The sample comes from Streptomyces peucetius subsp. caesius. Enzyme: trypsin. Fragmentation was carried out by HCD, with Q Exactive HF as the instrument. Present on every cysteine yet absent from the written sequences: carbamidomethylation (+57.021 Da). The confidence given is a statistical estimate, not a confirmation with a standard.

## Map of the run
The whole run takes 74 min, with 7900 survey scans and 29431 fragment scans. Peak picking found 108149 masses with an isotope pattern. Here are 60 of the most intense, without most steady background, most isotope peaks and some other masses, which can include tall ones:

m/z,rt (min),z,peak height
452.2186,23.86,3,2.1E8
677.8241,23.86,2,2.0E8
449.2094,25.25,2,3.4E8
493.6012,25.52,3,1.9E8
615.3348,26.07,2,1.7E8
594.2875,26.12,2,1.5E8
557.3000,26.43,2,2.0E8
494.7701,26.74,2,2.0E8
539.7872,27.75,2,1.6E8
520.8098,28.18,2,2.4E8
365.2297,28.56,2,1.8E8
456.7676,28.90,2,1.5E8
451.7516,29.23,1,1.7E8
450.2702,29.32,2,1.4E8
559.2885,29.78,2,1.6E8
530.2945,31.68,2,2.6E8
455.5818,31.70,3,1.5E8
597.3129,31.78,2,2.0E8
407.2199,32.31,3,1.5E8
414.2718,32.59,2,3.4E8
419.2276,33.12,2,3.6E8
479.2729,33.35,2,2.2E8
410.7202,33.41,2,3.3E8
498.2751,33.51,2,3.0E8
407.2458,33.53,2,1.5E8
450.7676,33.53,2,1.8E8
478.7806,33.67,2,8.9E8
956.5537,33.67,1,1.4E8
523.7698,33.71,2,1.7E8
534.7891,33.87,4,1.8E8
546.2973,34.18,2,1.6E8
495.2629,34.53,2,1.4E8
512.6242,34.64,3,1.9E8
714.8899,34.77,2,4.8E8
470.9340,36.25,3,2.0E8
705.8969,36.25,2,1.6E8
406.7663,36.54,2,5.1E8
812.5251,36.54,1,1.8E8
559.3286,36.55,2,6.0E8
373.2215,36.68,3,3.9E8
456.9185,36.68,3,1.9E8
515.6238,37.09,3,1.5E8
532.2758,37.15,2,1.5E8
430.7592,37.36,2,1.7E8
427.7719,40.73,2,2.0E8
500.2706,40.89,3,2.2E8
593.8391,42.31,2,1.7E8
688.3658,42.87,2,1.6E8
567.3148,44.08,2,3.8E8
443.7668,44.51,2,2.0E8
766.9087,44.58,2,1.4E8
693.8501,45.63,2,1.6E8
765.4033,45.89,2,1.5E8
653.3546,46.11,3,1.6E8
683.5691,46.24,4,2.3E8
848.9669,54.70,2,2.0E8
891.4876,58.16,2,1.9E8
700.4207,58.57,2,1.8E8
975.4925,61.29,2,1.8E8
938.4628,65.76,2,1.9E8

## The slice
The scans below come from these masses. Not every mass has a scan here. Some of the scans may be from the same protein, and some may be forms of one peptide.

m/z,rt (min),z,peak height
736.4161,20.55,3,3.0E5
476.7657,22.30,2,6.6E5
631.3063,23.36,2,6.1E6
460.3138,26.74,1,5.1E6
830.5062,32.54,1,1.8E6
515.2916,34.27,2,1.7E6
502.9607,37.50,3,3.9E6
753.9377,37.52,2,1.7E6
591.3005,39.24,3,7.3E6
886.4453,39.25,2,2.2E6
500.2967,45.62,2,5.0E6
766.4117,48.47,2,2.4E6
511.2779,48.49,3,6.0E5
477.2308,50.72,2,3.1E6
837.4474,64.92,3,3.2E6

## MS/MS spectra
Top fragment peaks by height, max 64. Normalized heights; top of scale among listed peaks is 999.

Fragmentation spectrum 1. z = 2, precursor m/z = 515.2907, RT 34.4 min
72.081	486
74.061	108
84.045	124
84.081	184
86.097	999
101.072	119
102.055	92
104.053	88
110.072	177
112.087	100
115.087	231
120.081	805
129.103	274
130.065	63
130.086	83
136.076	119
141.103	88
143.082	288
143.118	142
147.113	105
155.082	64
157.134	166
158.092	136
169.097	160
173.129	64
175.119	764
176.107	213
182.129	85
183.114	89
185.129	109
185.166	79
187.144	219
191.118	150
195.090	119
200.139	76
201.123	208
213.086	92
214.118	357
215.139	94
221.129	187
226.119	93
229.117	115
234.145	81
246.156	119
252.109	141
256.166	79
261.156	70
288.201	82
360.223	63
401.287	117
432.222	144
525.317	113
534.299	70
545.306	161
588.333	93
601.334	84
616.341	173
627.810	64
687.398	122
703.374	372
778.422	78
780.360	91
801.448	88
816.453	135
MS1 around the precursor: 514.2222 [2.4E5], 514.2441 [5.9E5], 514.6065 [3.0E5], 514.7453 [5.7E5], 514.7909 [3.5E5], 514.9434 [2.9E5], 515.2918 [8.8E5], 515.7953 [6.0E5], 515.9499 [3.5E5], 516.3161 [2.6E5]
Match: AAALSALGEAR - very high, 99%
From: Pantothenate synthetase (panC, A0ABY6I9I8)
Peak annotations:
72.081	486	n/a
74.061	108	n/a
84.045	124	immonium E-H2O
84.081	184	n/a
86.097	999	immonium L/I
101.072	119	n/a
102.055	92	immonium E
104.053	88	n/a
110.072	177	n/a
112.087	100	immonium R-NH3
115.087	231	a2
120.081	805	n/a
129.103	274	n/a
130.065	63	n/a
130.086	83	n/a
136.076	119	n/a
141.103	88	n/a
143.082	288	b2
143.118	142	n/a
147.113	105	n/a
155.082	64	n/a
157.134	166	n/a
158.092	136	y1-NH3
169.097	160	n/a
173.129	64	n/a
175.119	764	y1
176.107	213	n/a
182.129	85	n/a
183.114	89	n/a
185.129	109	n/a
185.166	79	n/a
187.144	219	n/a
191.118	150	n/a
195.090	119	n/a
200.139	76	n/a
201.123	208	n/a
213.086	92	n/a
214.118	357	b3
215.139	94	n/a
221.129	187	n/a
226.119	93	n/a
229.117	115	n/a
234.145	81	n/a
246.156	119	y2
252.109	141	n/a
256.166	79	internal-AAL
261.156	70	n/a
288.201	82	n/a
360.223	63	n/a
401.287	117	n/a
432.222	144	y4
525.317	113	n/a
534.299	70	n/a
545.306	161	y5
588.333	93	n/a
601.334	84	n/a
616.341	173	y6
627.810	64	n/a
687.398	122	n/a
703.374	372	y7
778.422	78	n/a
780.360	91	n/a
801.448	88	n/a
816.453	135	y8

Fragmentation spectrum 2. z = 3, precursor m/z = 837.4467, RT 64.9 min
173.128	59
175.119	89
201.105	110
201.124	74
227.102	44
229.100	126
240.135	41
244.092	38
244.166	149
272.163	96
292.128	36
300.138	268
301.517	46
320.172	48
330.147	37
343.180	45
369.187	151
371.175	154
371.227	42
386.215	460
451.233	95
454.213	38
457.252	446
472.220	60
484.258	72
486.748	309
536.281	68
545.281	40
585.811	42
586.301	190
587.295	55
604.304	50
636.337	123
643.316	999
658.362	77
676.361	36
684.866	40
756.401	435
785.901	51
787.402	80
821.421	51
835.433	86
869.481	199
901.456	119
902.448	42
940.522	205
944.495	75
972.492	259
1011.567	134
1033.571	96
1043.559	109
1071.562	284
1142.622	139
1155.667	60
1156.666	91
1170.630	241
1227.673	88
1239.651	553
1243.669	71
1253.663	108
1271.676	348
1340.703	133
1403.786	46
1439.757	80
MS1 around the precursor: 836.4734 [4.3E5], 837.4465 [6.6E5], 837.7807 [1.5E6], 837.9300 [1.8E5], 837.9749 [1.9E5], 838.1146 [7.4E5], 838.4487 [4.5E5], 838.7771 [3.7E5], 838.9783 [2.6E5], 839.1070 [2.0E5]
Match: no reliable match

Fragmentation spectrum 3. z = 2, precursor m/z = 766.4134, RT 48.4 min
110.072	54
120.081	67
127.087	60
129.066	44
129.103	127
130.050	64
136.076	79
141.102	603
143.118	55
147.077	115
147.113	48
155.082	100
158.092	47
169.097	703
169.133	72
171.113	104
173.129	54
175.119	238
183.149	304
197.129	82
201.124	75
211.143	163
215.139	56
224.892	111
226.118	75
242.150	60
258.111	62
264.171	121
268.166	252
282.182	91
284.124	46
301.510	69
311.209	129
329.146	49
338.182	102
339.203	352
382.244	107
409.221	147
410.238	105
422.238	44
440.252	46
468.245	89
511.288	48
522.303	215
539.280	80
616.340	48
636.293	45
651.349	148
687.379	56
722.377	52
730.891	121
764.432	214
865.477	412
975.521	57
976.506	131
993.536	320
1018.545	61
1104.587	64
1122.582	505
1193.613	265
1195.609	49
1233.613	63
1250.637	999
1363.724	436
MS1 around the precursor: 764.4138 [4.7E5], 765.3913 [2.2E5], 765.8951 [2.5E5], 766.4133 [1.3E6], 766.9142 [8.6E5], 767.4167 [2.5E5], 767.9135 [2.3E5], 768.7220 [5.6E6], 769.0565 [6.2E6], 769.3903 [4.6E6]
Match: APLGAEQTLELAYR - very high, 99%
From: Maleylpyruvate isomerase family mycothiol-dependent enzyme (OGH68_19010, A0ABY6I8P4)
Peak annotations:
110.072	54	n/a
120.081	67	n/a
127.087	60	n/a
129.066	44	internal-GA
129.103	127	n/a
130.050	64	n/a
136.076	79	immonium Y
141.102	603	a2
143.118	55	internal-LG-CO
147.077	115	n/a
147.113	48	n/a
155.082	100	n/a
158.092	47	y1-NH3
169.097	703	b2
169.133	72	n/a
171.113	104	internal-LG
173.129	54	n/a
175.119	238	y1
183.149	304	internal-PL-CO
197.129	82	internal-TL-H2O
201.124	75	n/a
211.143	163	internal-PL
215.139	56	internal-TL
224.892	111	n/a
226.118	75	n/a
242.150	60	internal-LGA
258.111	62	n/a
264.171	121	b3-H2O
268.166	252	internal-PLG
282.182	91	b3
284.124	46	n/a
301.510	69	n/a
311.209	129	a4
329.146	49	internal-AEQ
338.182	102	y2
339.203	352	b4
382.244	107	a5
409.221	147	y3
410.238	105	b5
422.238	44	n/a
440.252	46	n/a
468.245	89	internal-PLGAE
511.288	48	a6
522.303	215	y4
539.280	80	b6
616.340	48	n/a
636.293	45	n/a
651.349	148	y5
687.379	56	n/a
722.377	52	y13-NH3(2+)
730.891	121	y13(2+)
764.432	214	y6
865.477	412	y7
975.521	57	y8-H2O
976.506	131	y8-NH3
993.536	320	y8
1018.545	61	n/a
1104.587	64	n/a
1122.582	505	y9
1193.613	265	y10
1195.609	49	n/a
1233.613	63	y11-NH3
1250.637	999	y11
1363.724	436	y12

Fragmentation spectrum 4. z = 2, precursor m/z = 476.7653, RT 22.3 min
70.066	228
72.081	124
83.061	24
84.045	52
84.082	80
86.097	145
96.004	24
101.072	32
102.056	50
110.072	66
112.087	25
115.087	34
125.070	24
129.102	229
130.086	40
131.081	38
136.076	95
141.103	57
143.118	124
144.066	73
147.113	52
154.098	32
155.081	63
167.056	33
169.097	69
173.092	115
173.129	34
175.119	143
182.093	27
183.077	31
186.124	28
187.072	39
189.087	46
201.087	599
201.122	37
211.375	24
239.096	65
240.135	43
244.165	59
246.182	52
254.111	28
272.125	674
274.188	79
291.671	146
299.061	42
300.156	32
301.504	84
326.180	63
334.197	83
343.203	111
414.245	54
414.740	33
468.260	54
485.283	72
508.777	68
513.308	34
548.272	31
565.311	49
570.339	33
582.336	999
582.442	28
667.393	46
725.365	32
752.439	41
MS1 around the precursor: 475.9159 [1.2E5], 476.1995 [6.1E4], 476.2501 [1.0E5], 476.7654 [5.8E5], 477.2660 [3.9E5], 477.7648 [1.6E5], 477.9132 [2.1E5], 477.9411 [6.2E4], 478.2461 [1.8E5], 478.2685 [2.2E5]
Match: AEAVPAAPAR - very high, 99%
From: Pantothenate synthetase (panC, A0ABY6I9I8)
Peak annotations:
70.066	228	immonium P
72.081	124	immonium V
83.061	24	n/a
84.045	52	immonium E-H2O
84.082	80	n/a
86.097	145	n/a
96.004	24	n/a
101.072	32	n/a
102.056	50	immonium E
110.072	66	n/a
112.087	25	immonium R-NH3
115.087	34	n/a
125.070	24	n/a
129.102	229	n/a
130.086	40	n/a
131.081	38	n/a
136.076	95	n/a
141.103	57	internal-PA-CO
143.118	124	n/a
144.066	73	n/a
147.113	52	n/a
154.098	32	n/a
155.081	63	n/a
167.056	33	n/a
169.097	69	internal-PA
173.092	115	a2
173.129	34	n/a
175.119	143	y1
182.093	27	n/a
183.077	31	b2-H2O
186.124	28	n/a
187.072	39	n/a
189.087	46	n/a
201.087	599	b2
201.122	37	n/a
211.375	24	n/a
239.096	65	n/a
240.135	43	internal-PAA
244.165	59	n/a
246.182	52	n/a
254.111	28	b3-H2O
272.125	674	b3
274.188	79	n/a
291.671	146	y6(2+)
299.061	42	n/a
300.156	32	internal-EAV
301.504	84	n/a
326.180	63	y3-NH3
334.197	83	n/a
343.203	111	n/a
414.245	54	y4
414.740	33	n/a
468.260	54	y5-NH3
485.283	72	y5
508.777	68	n/a
513.308	34	n/a
548.272	31	n/a
565.311	49	y6-NH3
570.339	33	n/a
582.336	999	y6
582.442	28	n/a
667.393	46	n/a
725.365	32	n/a
752.439	41	y8

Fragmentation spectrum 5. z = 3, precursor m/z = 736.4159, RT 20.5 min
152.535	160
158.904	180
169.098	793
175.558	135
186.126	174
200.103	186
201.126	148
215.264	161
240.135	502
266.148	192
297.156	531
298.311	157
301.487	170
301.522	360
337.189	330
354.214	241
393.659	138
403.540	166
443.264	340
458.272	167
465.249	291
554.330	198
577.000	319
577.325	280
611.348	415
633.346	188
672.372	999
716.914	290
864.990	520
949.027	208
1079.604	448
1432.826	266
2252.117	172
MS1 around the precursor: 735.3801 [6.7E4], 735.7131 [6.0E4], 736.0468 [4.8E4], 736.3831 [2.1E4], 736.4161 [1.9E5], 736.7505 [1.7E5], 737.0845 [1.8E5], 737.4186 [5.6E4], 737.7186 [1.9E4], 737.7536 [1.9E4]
Match: no peptide assigned

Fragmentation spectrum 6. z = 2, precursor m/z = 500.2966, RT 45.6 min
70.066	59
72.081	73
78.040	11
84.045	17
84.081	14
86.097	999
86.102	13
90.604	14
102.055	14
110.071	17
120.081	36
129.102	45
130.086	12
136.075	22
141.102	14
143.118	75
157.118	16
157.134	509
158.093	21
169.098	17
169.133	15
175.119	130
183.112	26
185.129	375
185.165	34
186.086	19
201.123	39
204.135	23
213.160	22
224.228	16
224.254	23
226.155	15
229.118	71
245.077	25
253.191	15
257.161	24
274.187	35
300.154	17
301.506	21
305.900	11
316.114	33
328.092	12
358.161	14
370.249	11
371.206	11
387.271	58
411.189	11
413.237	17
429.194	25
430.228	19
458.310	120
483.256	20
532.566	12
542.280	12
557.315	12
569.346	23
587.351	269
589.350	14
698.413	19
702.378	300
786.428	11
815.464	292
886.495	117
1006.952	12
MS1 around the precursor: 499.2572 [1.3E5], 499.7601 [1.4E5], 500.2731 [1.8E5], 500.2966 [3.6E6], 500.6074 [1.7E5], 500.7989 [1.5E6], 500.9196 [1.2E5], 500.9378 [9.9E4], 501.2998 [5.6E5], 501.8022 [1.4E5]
Match: LALDEALVR - very high, 99%
Peak annotations:
70.066	59	n/a
72.081	73	immonium V
78.040	11	n/a
84.045	17	immonium E-H2O
84.081	14	n/a
86.097	999	immonium L/I
86.102	13	n/a
90.604	14	n/a
102.055	14	immonium E
110.071	17	n/a
120.081	36	n/a
129.102	45	n/a
130.086	12	n/a
136.075	22	n/a
141.102	14	n/a
143.118	75	n/a
157.118	16	n/a
157.134	509	a2
158.093	21	y1-NH3
169.098	17	n/a
169.133	15	n/a
175.119	130	y1
183.112	26	n/a
185.129	375	b2
185.165	34	internal-LV-CO
186.086	19	n/a
201.123	39	internal-LD-CO
204.135	23	n/a
213.160	22	internal-LV
224.228	16	n/a
224.254	23	n/a
226.155	15	n/a
229.118	71	internal-LD
245.077	25	internal-DE
253.191	15	n/a
257.161	24	y2-NH3
274.187	35	y2
300.154	17	internal-ALD
301.506	21	n/a
305.900	11	n/a
316.114	33	internal-DEA
328.092	12	n/a
358.161	14	internal-LDE
370.249	11	y3-NH3
371.206	11	n/a
387.271	58	y3
411.189	11	n/a
413.237	17	b4
429.194	25	internal-ALDE
430.228	19	n/a
458.310	120	y4
483.256	20	n/a
532.566	12	n/a
542.280	12	b5
557.315	12	n/a
569.346	23	y5-H2O
587.351	269	y5
589.350	14	n/a
698.413	19	n/a
702.378	300	y6
786.428	11	n/a
815.464	292	y7
886.495	117	y8
1006.952	12	n/a

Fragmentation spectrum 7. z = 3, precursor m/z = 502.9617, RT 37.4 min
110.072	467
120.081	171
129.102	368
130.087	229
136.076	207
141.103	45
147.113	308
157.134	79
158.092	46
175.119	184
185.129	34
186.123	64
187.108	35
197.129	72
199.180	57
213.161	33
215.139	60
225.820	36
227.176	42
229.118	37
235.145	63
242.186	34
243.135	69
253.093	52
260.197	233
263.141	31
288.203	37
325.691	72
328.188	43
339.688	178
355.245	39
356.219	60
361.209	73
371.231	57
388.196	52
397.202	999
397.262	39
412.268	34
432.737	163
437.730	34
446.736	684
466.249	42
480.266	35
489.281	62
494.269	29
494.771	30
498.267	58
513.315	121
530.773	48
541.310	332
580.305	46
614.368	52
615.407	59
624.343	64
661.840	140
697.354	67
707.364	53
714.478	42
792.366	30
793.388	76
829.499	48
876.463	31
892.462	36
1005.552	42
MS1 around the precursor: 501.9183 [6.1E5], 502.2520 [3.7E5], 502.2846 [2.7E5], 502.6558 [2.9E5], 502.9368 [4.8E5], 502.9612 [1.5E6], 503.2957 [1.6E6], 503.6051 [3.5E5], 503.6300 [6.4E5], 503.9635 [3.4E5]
Match: RVVGEHDVLIEIK - very high, 99%
Peak annotations:
110.072	467	immonium H
120.081	171	b2-NH3(2+)
129.102	368	y1-H2O
130.087	229	y1-NH3
136.076	207	n/a
141.103	45	n/a
147.113	308	y1
157.134	79	n/a
158.092	46	n/a
175.119	184	n/a
185.129	34	n/a
186.123	64	n/a
187.108	35	n/a
197.129	72	n/a
199.180	57	internal-LI-CO
213.161	33	internal-VL
215.139	60	internal-IE-CO
225.820	36	n/a
227.176	42	internal-LI
229.118	37	n/a
235.145	63	n/a
242.186	34	y2-H2O
243.135	69	internal-IE
253.093	52	internal-HD
260.197	233	y2
263.141	31	n/a
288.203	37	n/a
325.691	72	n/a
328.188	43	internal-DVL
339.688	178	b6(2+)
355.245	39	b3
356.219	60	internal-LIE
361.209	73	n/a
371.231	57	y3-H2O
388.196	52	b7-H2O(2+)
397.202	999	b7(2+)
397.262	39	n/a
412.268	34	b4
432.737	163	n/a
437.730	34	b8-H2O(2+)
446.736	684	b8(2+)
466.249	42	n/a
480.266	35	n/a
489.281	62	n/a
494.269	29	b9-H2O(2+)
494.771	30	b9-H2O(2+) iso1
498.267	58	n/a
513.315	121	a5
530.773	48	n/a
541.310	332	b5
580.305	46	n/a
614.368	52	n/a
615.407	59	y5
624.343	64	b11(2+)
661.840	140	n/a
697.354	67	n/a
707.364	53	n/a
714.478	42	y6
792.366	30	n/a
793.388	76	b7
829.499	48	y7
876.463	31	n/a
892.462	36	b8
1005.552	42	b9

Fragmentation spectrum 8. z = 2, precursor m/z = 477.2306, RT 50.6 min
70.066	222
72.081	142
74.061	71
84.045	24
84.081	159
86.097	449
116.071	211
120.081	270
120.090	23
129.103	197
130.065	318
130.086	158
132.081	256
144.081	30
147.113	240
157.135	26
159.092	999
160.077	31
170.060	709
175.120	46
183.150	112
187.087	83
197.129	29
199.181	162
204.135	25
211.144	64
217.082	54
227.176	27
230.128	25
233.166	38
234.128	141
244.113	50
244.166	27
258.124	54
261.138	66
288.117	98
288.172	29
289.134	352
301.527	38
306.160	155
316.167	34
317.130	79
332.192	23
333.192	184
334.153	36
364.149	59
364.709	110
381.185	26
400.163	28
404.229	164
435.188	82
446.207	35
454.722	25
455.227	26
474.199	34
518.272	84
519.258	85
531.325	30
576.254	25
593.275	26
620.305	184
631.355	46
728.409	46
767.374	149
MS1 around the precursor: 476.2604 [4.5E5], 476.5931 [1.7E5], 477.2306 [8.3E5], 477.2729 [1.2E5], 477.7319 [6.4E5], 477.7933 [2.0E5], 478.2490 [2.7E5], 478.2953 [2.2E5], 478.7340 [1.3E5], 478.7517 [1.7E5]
Match: WFTDAWK - very high, 99%
Peak annotations:
70.066	222	n/a
72.081	142	n/a
74.061	71	immonium T
84.045	24	n/a
84.081	159	immonium K-NH3
86.097	449	n/a
116.071	211	n/a
120.081	270	immonium F
120.090	23	n/a
129.103	197	y1-H2O
130.065	318	n/a
130.086	158	y1-NH3
132.081	256	n/a
144.081	30	n/a
147.113	240	y1
157.135	26	n/a
159.092	999	immonium W
160.077	31	n/a
170.060	709	n/a
175.120	46	n/a
183.150	112	n/a
187.087	83	n/a
197.129	29	n/a
199.181	162	n/a
204.135	25	n/a
211.144	64	n/a
217.082	54	n/a
227.176	27	n/a
230.128	25	n/a
233.166	38	n/a
234.128	141	n/a
244.113	50	n/a
244.166	27	n/a
258.124	54	n/a
261.138	66	n/a
288.117	98	internal-TDA
288.172	29	n/a
289.134	352	n/a
301.527	38	n/a
306.160	155	a2
316.167	34	y2-NH3
317.130	79	n/a
332.192	23	n/a
333.192	184	y2
334.153	36	b2
364.149	59	internal-FTD
364.709	110	n/a
381.185	26	n/a
400.163	28	n/a
404.229	164	y3
435.188	82	internal-FTDA
446.207	35	n/a
454.722	25	n/a
455.227	26	n/a
474.199	34	internal-TDAW
518.272	84	n/a
519.258	85	y4
531.325	30	n/a
576.254	25	n/a
593.275	26	n/a
620.305	184	y5
631.355	46	n/a
728.409	46	n/a
767.374	149	y6
Another precursor seems to contribute: LLPLWQGK [z=2] - y2 = 204.14, b2 = 227.18, y3 = 332.19, y4 = 518.27, y5 = 631.36, y6 = 728.41

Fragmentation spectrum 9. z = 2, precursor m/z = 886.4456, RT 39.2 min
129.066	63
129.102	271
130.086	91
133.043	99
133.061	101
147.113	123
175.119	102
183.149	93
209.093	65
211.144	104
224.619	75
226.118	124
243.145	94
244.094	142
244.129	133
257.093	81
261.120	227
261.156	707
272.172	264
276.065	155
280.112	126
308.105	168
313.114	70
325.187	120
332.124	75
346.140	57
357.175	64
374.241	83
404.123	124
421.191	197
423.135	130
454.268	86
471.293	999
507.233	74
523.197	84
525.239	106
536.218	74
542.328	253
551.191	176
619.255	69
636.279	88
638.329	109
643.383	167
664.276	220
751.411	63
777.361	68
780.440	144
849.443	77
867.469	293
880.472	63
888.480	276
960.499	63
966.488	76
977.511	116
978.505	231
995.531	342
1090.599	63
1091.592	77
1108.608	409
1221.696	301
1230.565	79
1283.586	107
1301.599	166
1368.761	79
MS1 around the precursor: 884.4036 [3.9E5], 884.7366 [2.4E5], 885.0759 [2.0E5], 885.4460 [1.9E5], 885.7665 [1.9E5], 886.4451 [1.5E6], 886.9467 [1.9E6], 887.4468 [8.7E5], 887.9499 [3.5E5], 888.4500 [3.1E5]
Match: GADCFLIQSHTAPINK - very high, 99%
Peak annotations:
129.066	63	b2
129.102	271	y1-H2O
130.086	91	y1-NH3
133.043	99	immonium C(cam)
133.061	101	n/a
147.113	123	y1
175.119	102	n/a
183.149	93	internal-PI-CO
209.093	65	n/a
211.144	104	internal-PI
224.619	75	n/a
226.118	124	n/a
243.145	94	y2-H2O
244.094	142	b3
244.129	133	y2-NH3
257.093	81	n/a
261.120	227	n/a
261.156	707	y2
272.172	264	n/a
276.065	155	internal-DC
280.112	126	internal-CF-CO
308.105	168	internal-CF
313.114	70	n/a
325.187	120	internal-PIN
332.124	75	n/a
346.140	57	n/a
357.175	64	n/a
374.241	83	y3
404.123	124	b4
421.191	197	internal-CFL
423.135	130	internal-DCF
454.268	86	y4-NH3
471.293	999	y4
507.233	74	n/a
523.197	84	a5
525.239	106	n/a
536.218	74	internal-DCFL
542.328	253	y5
551.191	176	b5
619.255	69	n/a
636.279	88	a6
638.329	109	n/a
643.383	167	y6
664.276	220	b6
751.411	63	n/a
777.361	68	b7
780.440	144	y7
849.443	77	n/a
867.469	293	y8
880.472	63	n/a
888.480	276	n/a
960.499	63	n/a
966.488	76	n/a
977.511	116	y9-H2O
978.505	231	y9-NH3
995.531	342	y9
1090.599	63	y10-H2O
1091.592	77	y10-NH3
1108.608	409	y10
1221.696	301	y11
1230.565	79	b11
1283.586	107	b12-H2O
1301.599	166	b12
1368.761	79	y12

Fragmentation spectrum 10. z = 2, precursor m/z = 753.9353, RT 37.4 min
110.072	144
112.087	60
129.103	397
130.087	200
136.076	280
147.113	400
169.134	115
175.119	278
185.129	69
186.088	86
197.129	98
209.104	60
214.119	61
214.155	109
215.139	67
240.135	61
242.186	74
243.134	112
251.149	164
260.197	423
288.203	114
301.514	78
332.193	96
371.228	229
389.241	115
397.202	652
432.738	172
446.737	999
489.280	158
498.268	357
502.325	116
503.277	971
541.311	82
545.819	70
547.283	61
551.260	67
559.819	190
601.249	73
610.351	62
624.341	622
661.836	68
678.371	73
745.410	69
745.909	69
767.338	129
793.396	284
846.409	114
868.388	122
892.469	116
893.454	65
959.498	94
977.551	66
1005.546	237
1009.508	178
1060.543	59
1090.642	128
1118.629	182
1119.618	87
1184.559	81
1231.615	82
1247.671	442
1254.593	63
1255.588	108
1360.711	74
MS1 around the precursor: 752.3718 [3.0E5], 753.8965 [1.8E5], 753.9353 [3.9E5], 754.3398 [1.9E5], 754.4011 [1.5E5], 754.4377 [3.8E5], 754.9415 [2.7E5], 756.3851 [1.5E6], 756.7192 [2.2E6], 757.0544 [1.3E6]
The same neutral mass as scan 7, in a different charge state and at about the same time. Shared peaks include scan 7's b7, b7(2+), b8, b8(2+), b9, b11(2+), y1 and y2.
Match: RVVGEHDVLIEIK - very high, 99%
Peak annotations:
110.072	144	immonium H
112.087	60	immonium R-NH3
129.103	397	y1-H2O
130.087	200	y1-NH3
136.076	280	n/a
147.113	400	y1
169.134	115	n/a
175.119	278	n/a
185.129	69	n/a
186.088	86	n/a
197.129	98	n/a
209.104	60	n/a
214.119	61	n/a
214.155	109	n/a
215.139	67	internal-IE-CO
240.135	61	n/a
242.186	74	y2-H2O
243.134	112	internal-IE
251.149	164	n/a
260.197	423	y2
288.203	114	n/a
301.514	78	n/a
332.193	96	n/a
371.228	229	y3-H2O
389.241	115	y3
397.202	652	b7(2+)
432.738	172	n/a
446.737	999	b8(2+)
489.280	158	n/a
498.268	357	n/a
502.325	116	y4
503.277	971	b9(2+)
541.311	82	b5
545.819	70	n/a
547.283	61	n/a
551.260	67	n/a
559.819	190	b10(2+)
601.249	73	n/a
610.351	62	n/a
624.341	622	b11(2+)
661.836	68	n/a
678.371	73	b6
745.410	69	n/a
745.909	69	n/a
767.338	129	n/a
793.396	284	b7
846.409	114	n/a
868.388	122	n/a
892.469	116	b8
893.454	65	n/a
959.498	94	n/a
977.551	66	a9
1005.546	237	b9
1009.508	178	n/a
1060.543	59	n/a
1090.642	128	a10
1118.629	182	b10
1119.618	87	n/a
1184.559	81	n/a
1231.615	82	n/a
1247.671	442	b11
1254.593	63	n/a
1255.588	108	n/a
1360.711	74	n/a

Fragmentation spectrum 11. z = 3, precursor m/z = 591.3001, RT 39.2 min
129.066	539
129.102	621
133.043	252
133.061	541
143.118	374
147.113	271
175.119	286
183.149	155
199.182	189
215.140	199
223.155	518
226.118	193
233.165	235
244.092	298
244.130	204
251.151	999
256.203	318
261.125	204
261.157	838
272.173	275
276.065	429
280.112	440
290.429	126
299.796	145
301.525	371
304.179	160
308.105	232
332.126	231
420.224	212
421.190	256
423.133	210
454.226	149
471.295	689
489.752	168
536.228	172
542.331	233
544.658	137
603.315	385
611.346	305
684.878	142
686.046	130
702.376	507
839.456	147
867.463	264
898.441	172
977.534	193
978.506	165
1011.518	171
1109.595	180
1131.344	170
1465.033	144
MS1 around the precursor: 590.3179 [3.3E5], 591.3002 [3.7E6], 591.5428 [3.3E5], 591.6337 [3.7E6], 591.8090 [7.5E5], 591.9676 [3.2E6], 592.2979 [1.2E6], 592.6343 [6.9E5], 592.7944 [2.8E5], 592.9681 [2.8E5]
The same neutral mass as scan 9, in a different charge state and at about the same time. The peaks in common include that scan's b2, b3, y1, y2, y4, y5 and y8.
Match: GADCFLIQSHTAPINK - very high, 99%
Peak annotations:
129.066	539	b2
129.102	621	y1-H2O
133.043	252	immonium C(cam)
133.061	541	n/a
143.118	374	n/a
147.113	271	y1
175.119	286	n/a
183.149	155	n/a
199.182	189	n/a
215.140	199	n/a
223.155	518	n/a
226.118	193	n/a
233.165	235	n/a
244.092	298	b3
244.130	204	y2-NH3
251.151	999	n/a
256.203	318	n/a
261.125	204	n/a
261.157	838	y2
272.173	275	n/a
276.065	429	n/a
280.112	440	n/a
290.429	126	n/a
299.796	145	n/a
301.525	371	n/a
304.179	160	n/a
308.105	232	n/a
332.126	231	n/a
420.224	212	n/a
421.190	256	internal-CFL
423.133	210	internal-DCF
454.226	149	n/a
471.295	689	y4
489.752	168	y9-NH3(2+)
536.228	172	n/a
542.331	233	y5
544.658	137	n/a
603.315	385	n/a
611.346	305	y11(2+)
684.878	142	y12(2+)
686.046	130	n/a
702.376	507	n/a
839.456	147	n/a
867.463	264	y8
898.441	172	n/a
977.534	193	y9-H2O
978.506	165	y9-NH3
1011.518	171	n/a
1109.595	180	n/a
1131.344	170	n/a
1465.033	144	n/a

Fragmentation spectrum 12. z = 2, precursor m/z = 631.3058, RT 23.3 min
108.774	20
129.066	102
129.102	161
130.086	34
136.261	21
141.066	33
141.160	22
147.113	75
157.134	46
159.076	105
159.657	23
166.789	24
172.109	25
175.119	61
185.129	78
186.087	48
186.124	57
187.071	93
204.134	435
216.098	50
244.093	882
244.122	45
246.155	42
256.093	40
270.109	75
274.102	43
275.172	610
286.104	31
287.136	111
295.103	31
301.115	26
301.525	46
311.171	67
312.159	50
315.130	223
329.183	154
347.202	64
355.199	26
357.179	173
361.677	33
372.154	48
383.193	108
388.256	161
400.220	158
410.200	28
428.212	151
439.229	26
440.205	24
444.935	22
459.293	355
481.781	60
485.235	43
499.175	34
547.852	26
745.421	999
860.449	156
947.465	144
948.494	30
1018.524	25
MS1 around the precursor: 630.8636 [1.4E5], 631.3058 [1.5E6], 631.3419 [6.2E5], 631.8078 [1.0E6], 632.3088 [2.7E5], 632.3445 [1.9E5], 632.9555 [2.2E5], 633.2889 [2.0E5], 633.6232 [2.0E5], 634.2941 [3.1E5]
Match: AGDASDPSTLTAR - very high, 99%
Peak annotations:
108.774	20	n/a
129.066	102	b2
129.102	161	n/a
130.086	34	n/a
136.261	21	n/a
141.066	33	internal-AS-H2O
141.160	22	n/a
147.113	75	n/a
157.134	46	n/a
159.076	105	internal-AS
159.657	23	n/a
166.789	24	n/a
172.109	25	n/a
175.119	61	y1
185.129	78	n/a
186.087	48	n/a
186.124	57	n/a
187.071	93	internal-DA
204.134	435	n/a
216.098	50	a3
244.093	882	b3
244.122	45	n/a
246.155	42	y2
256.093	40	internal-DAS-H2O
270.109	75	n/a
274.102	43	internal-DAS
275.172	610	n/a
286.104	31	n/a
287.136	111	a4
295.103	31	n/a
301.115	26	n/a
301.525	46	n/a
311.171	67	n/a
312.159	50	n/a
315.130	223	b4
329.183	154	n/a
347.202	64	y3
355.199	26	n/a
357.179	173	n/a
361.677	33	n/a
372.154	48	n/a
383.193	108	n/a
388.256	161	n/a
400.220	158	n/a
410.200	28	n/a
428.212	151	n/a
439.229	26	n/a
440.205	24	n/a
444.935	22	n/a
459.293	355	n/a
481.781	60	n/a
485.235	43	n/a
499.175	34	b6-H2O
547.852	26	n/a
745.421	999	y7
860.449	156	y8
947.465	144	n/a
948.494	30	n/a
1018.524	25	y10

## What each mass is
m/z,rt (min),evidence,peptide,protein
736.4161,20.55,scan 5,unknown,-
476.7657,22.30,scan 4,AEAVPAAPAR,panC
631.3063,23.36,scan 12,AGDASDPSTLTAR,-
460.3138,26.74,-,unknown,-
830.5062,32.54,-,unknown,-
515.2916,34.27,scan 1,AAALSALGEAR,panC
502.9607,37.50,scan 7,RVVGEHDVLIEIK,-
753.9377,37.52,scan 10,RVVGEHDVLIEIK,-
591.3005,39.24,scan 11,GADCFLIQSHTAPINK,-
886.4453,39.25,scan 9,GADCFLIQSHTAPINK,-
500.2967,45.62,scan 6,LALDEALVR,-
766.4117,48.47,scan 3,APLGAEQTLELAYR,Maleylpyruvate isomerase family mycothiol-dependent enzyme (A0ABY6I8P4)
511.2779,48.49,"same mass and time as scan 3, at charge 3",APLGAEQTLELAYR,Maleylpyruvate isomerase family mycothiol-dependent enzyme (A0ABY6I8P4)
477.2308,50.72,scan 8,WFTDAWK,-
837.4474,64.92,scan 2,unknown,-

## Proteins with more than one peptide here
- Scans 1 and 4: 2 peptides of Pantothenate synthetase (panC, A0ABY6I9I8). These scans cover residues 230-250 of its 369 residues.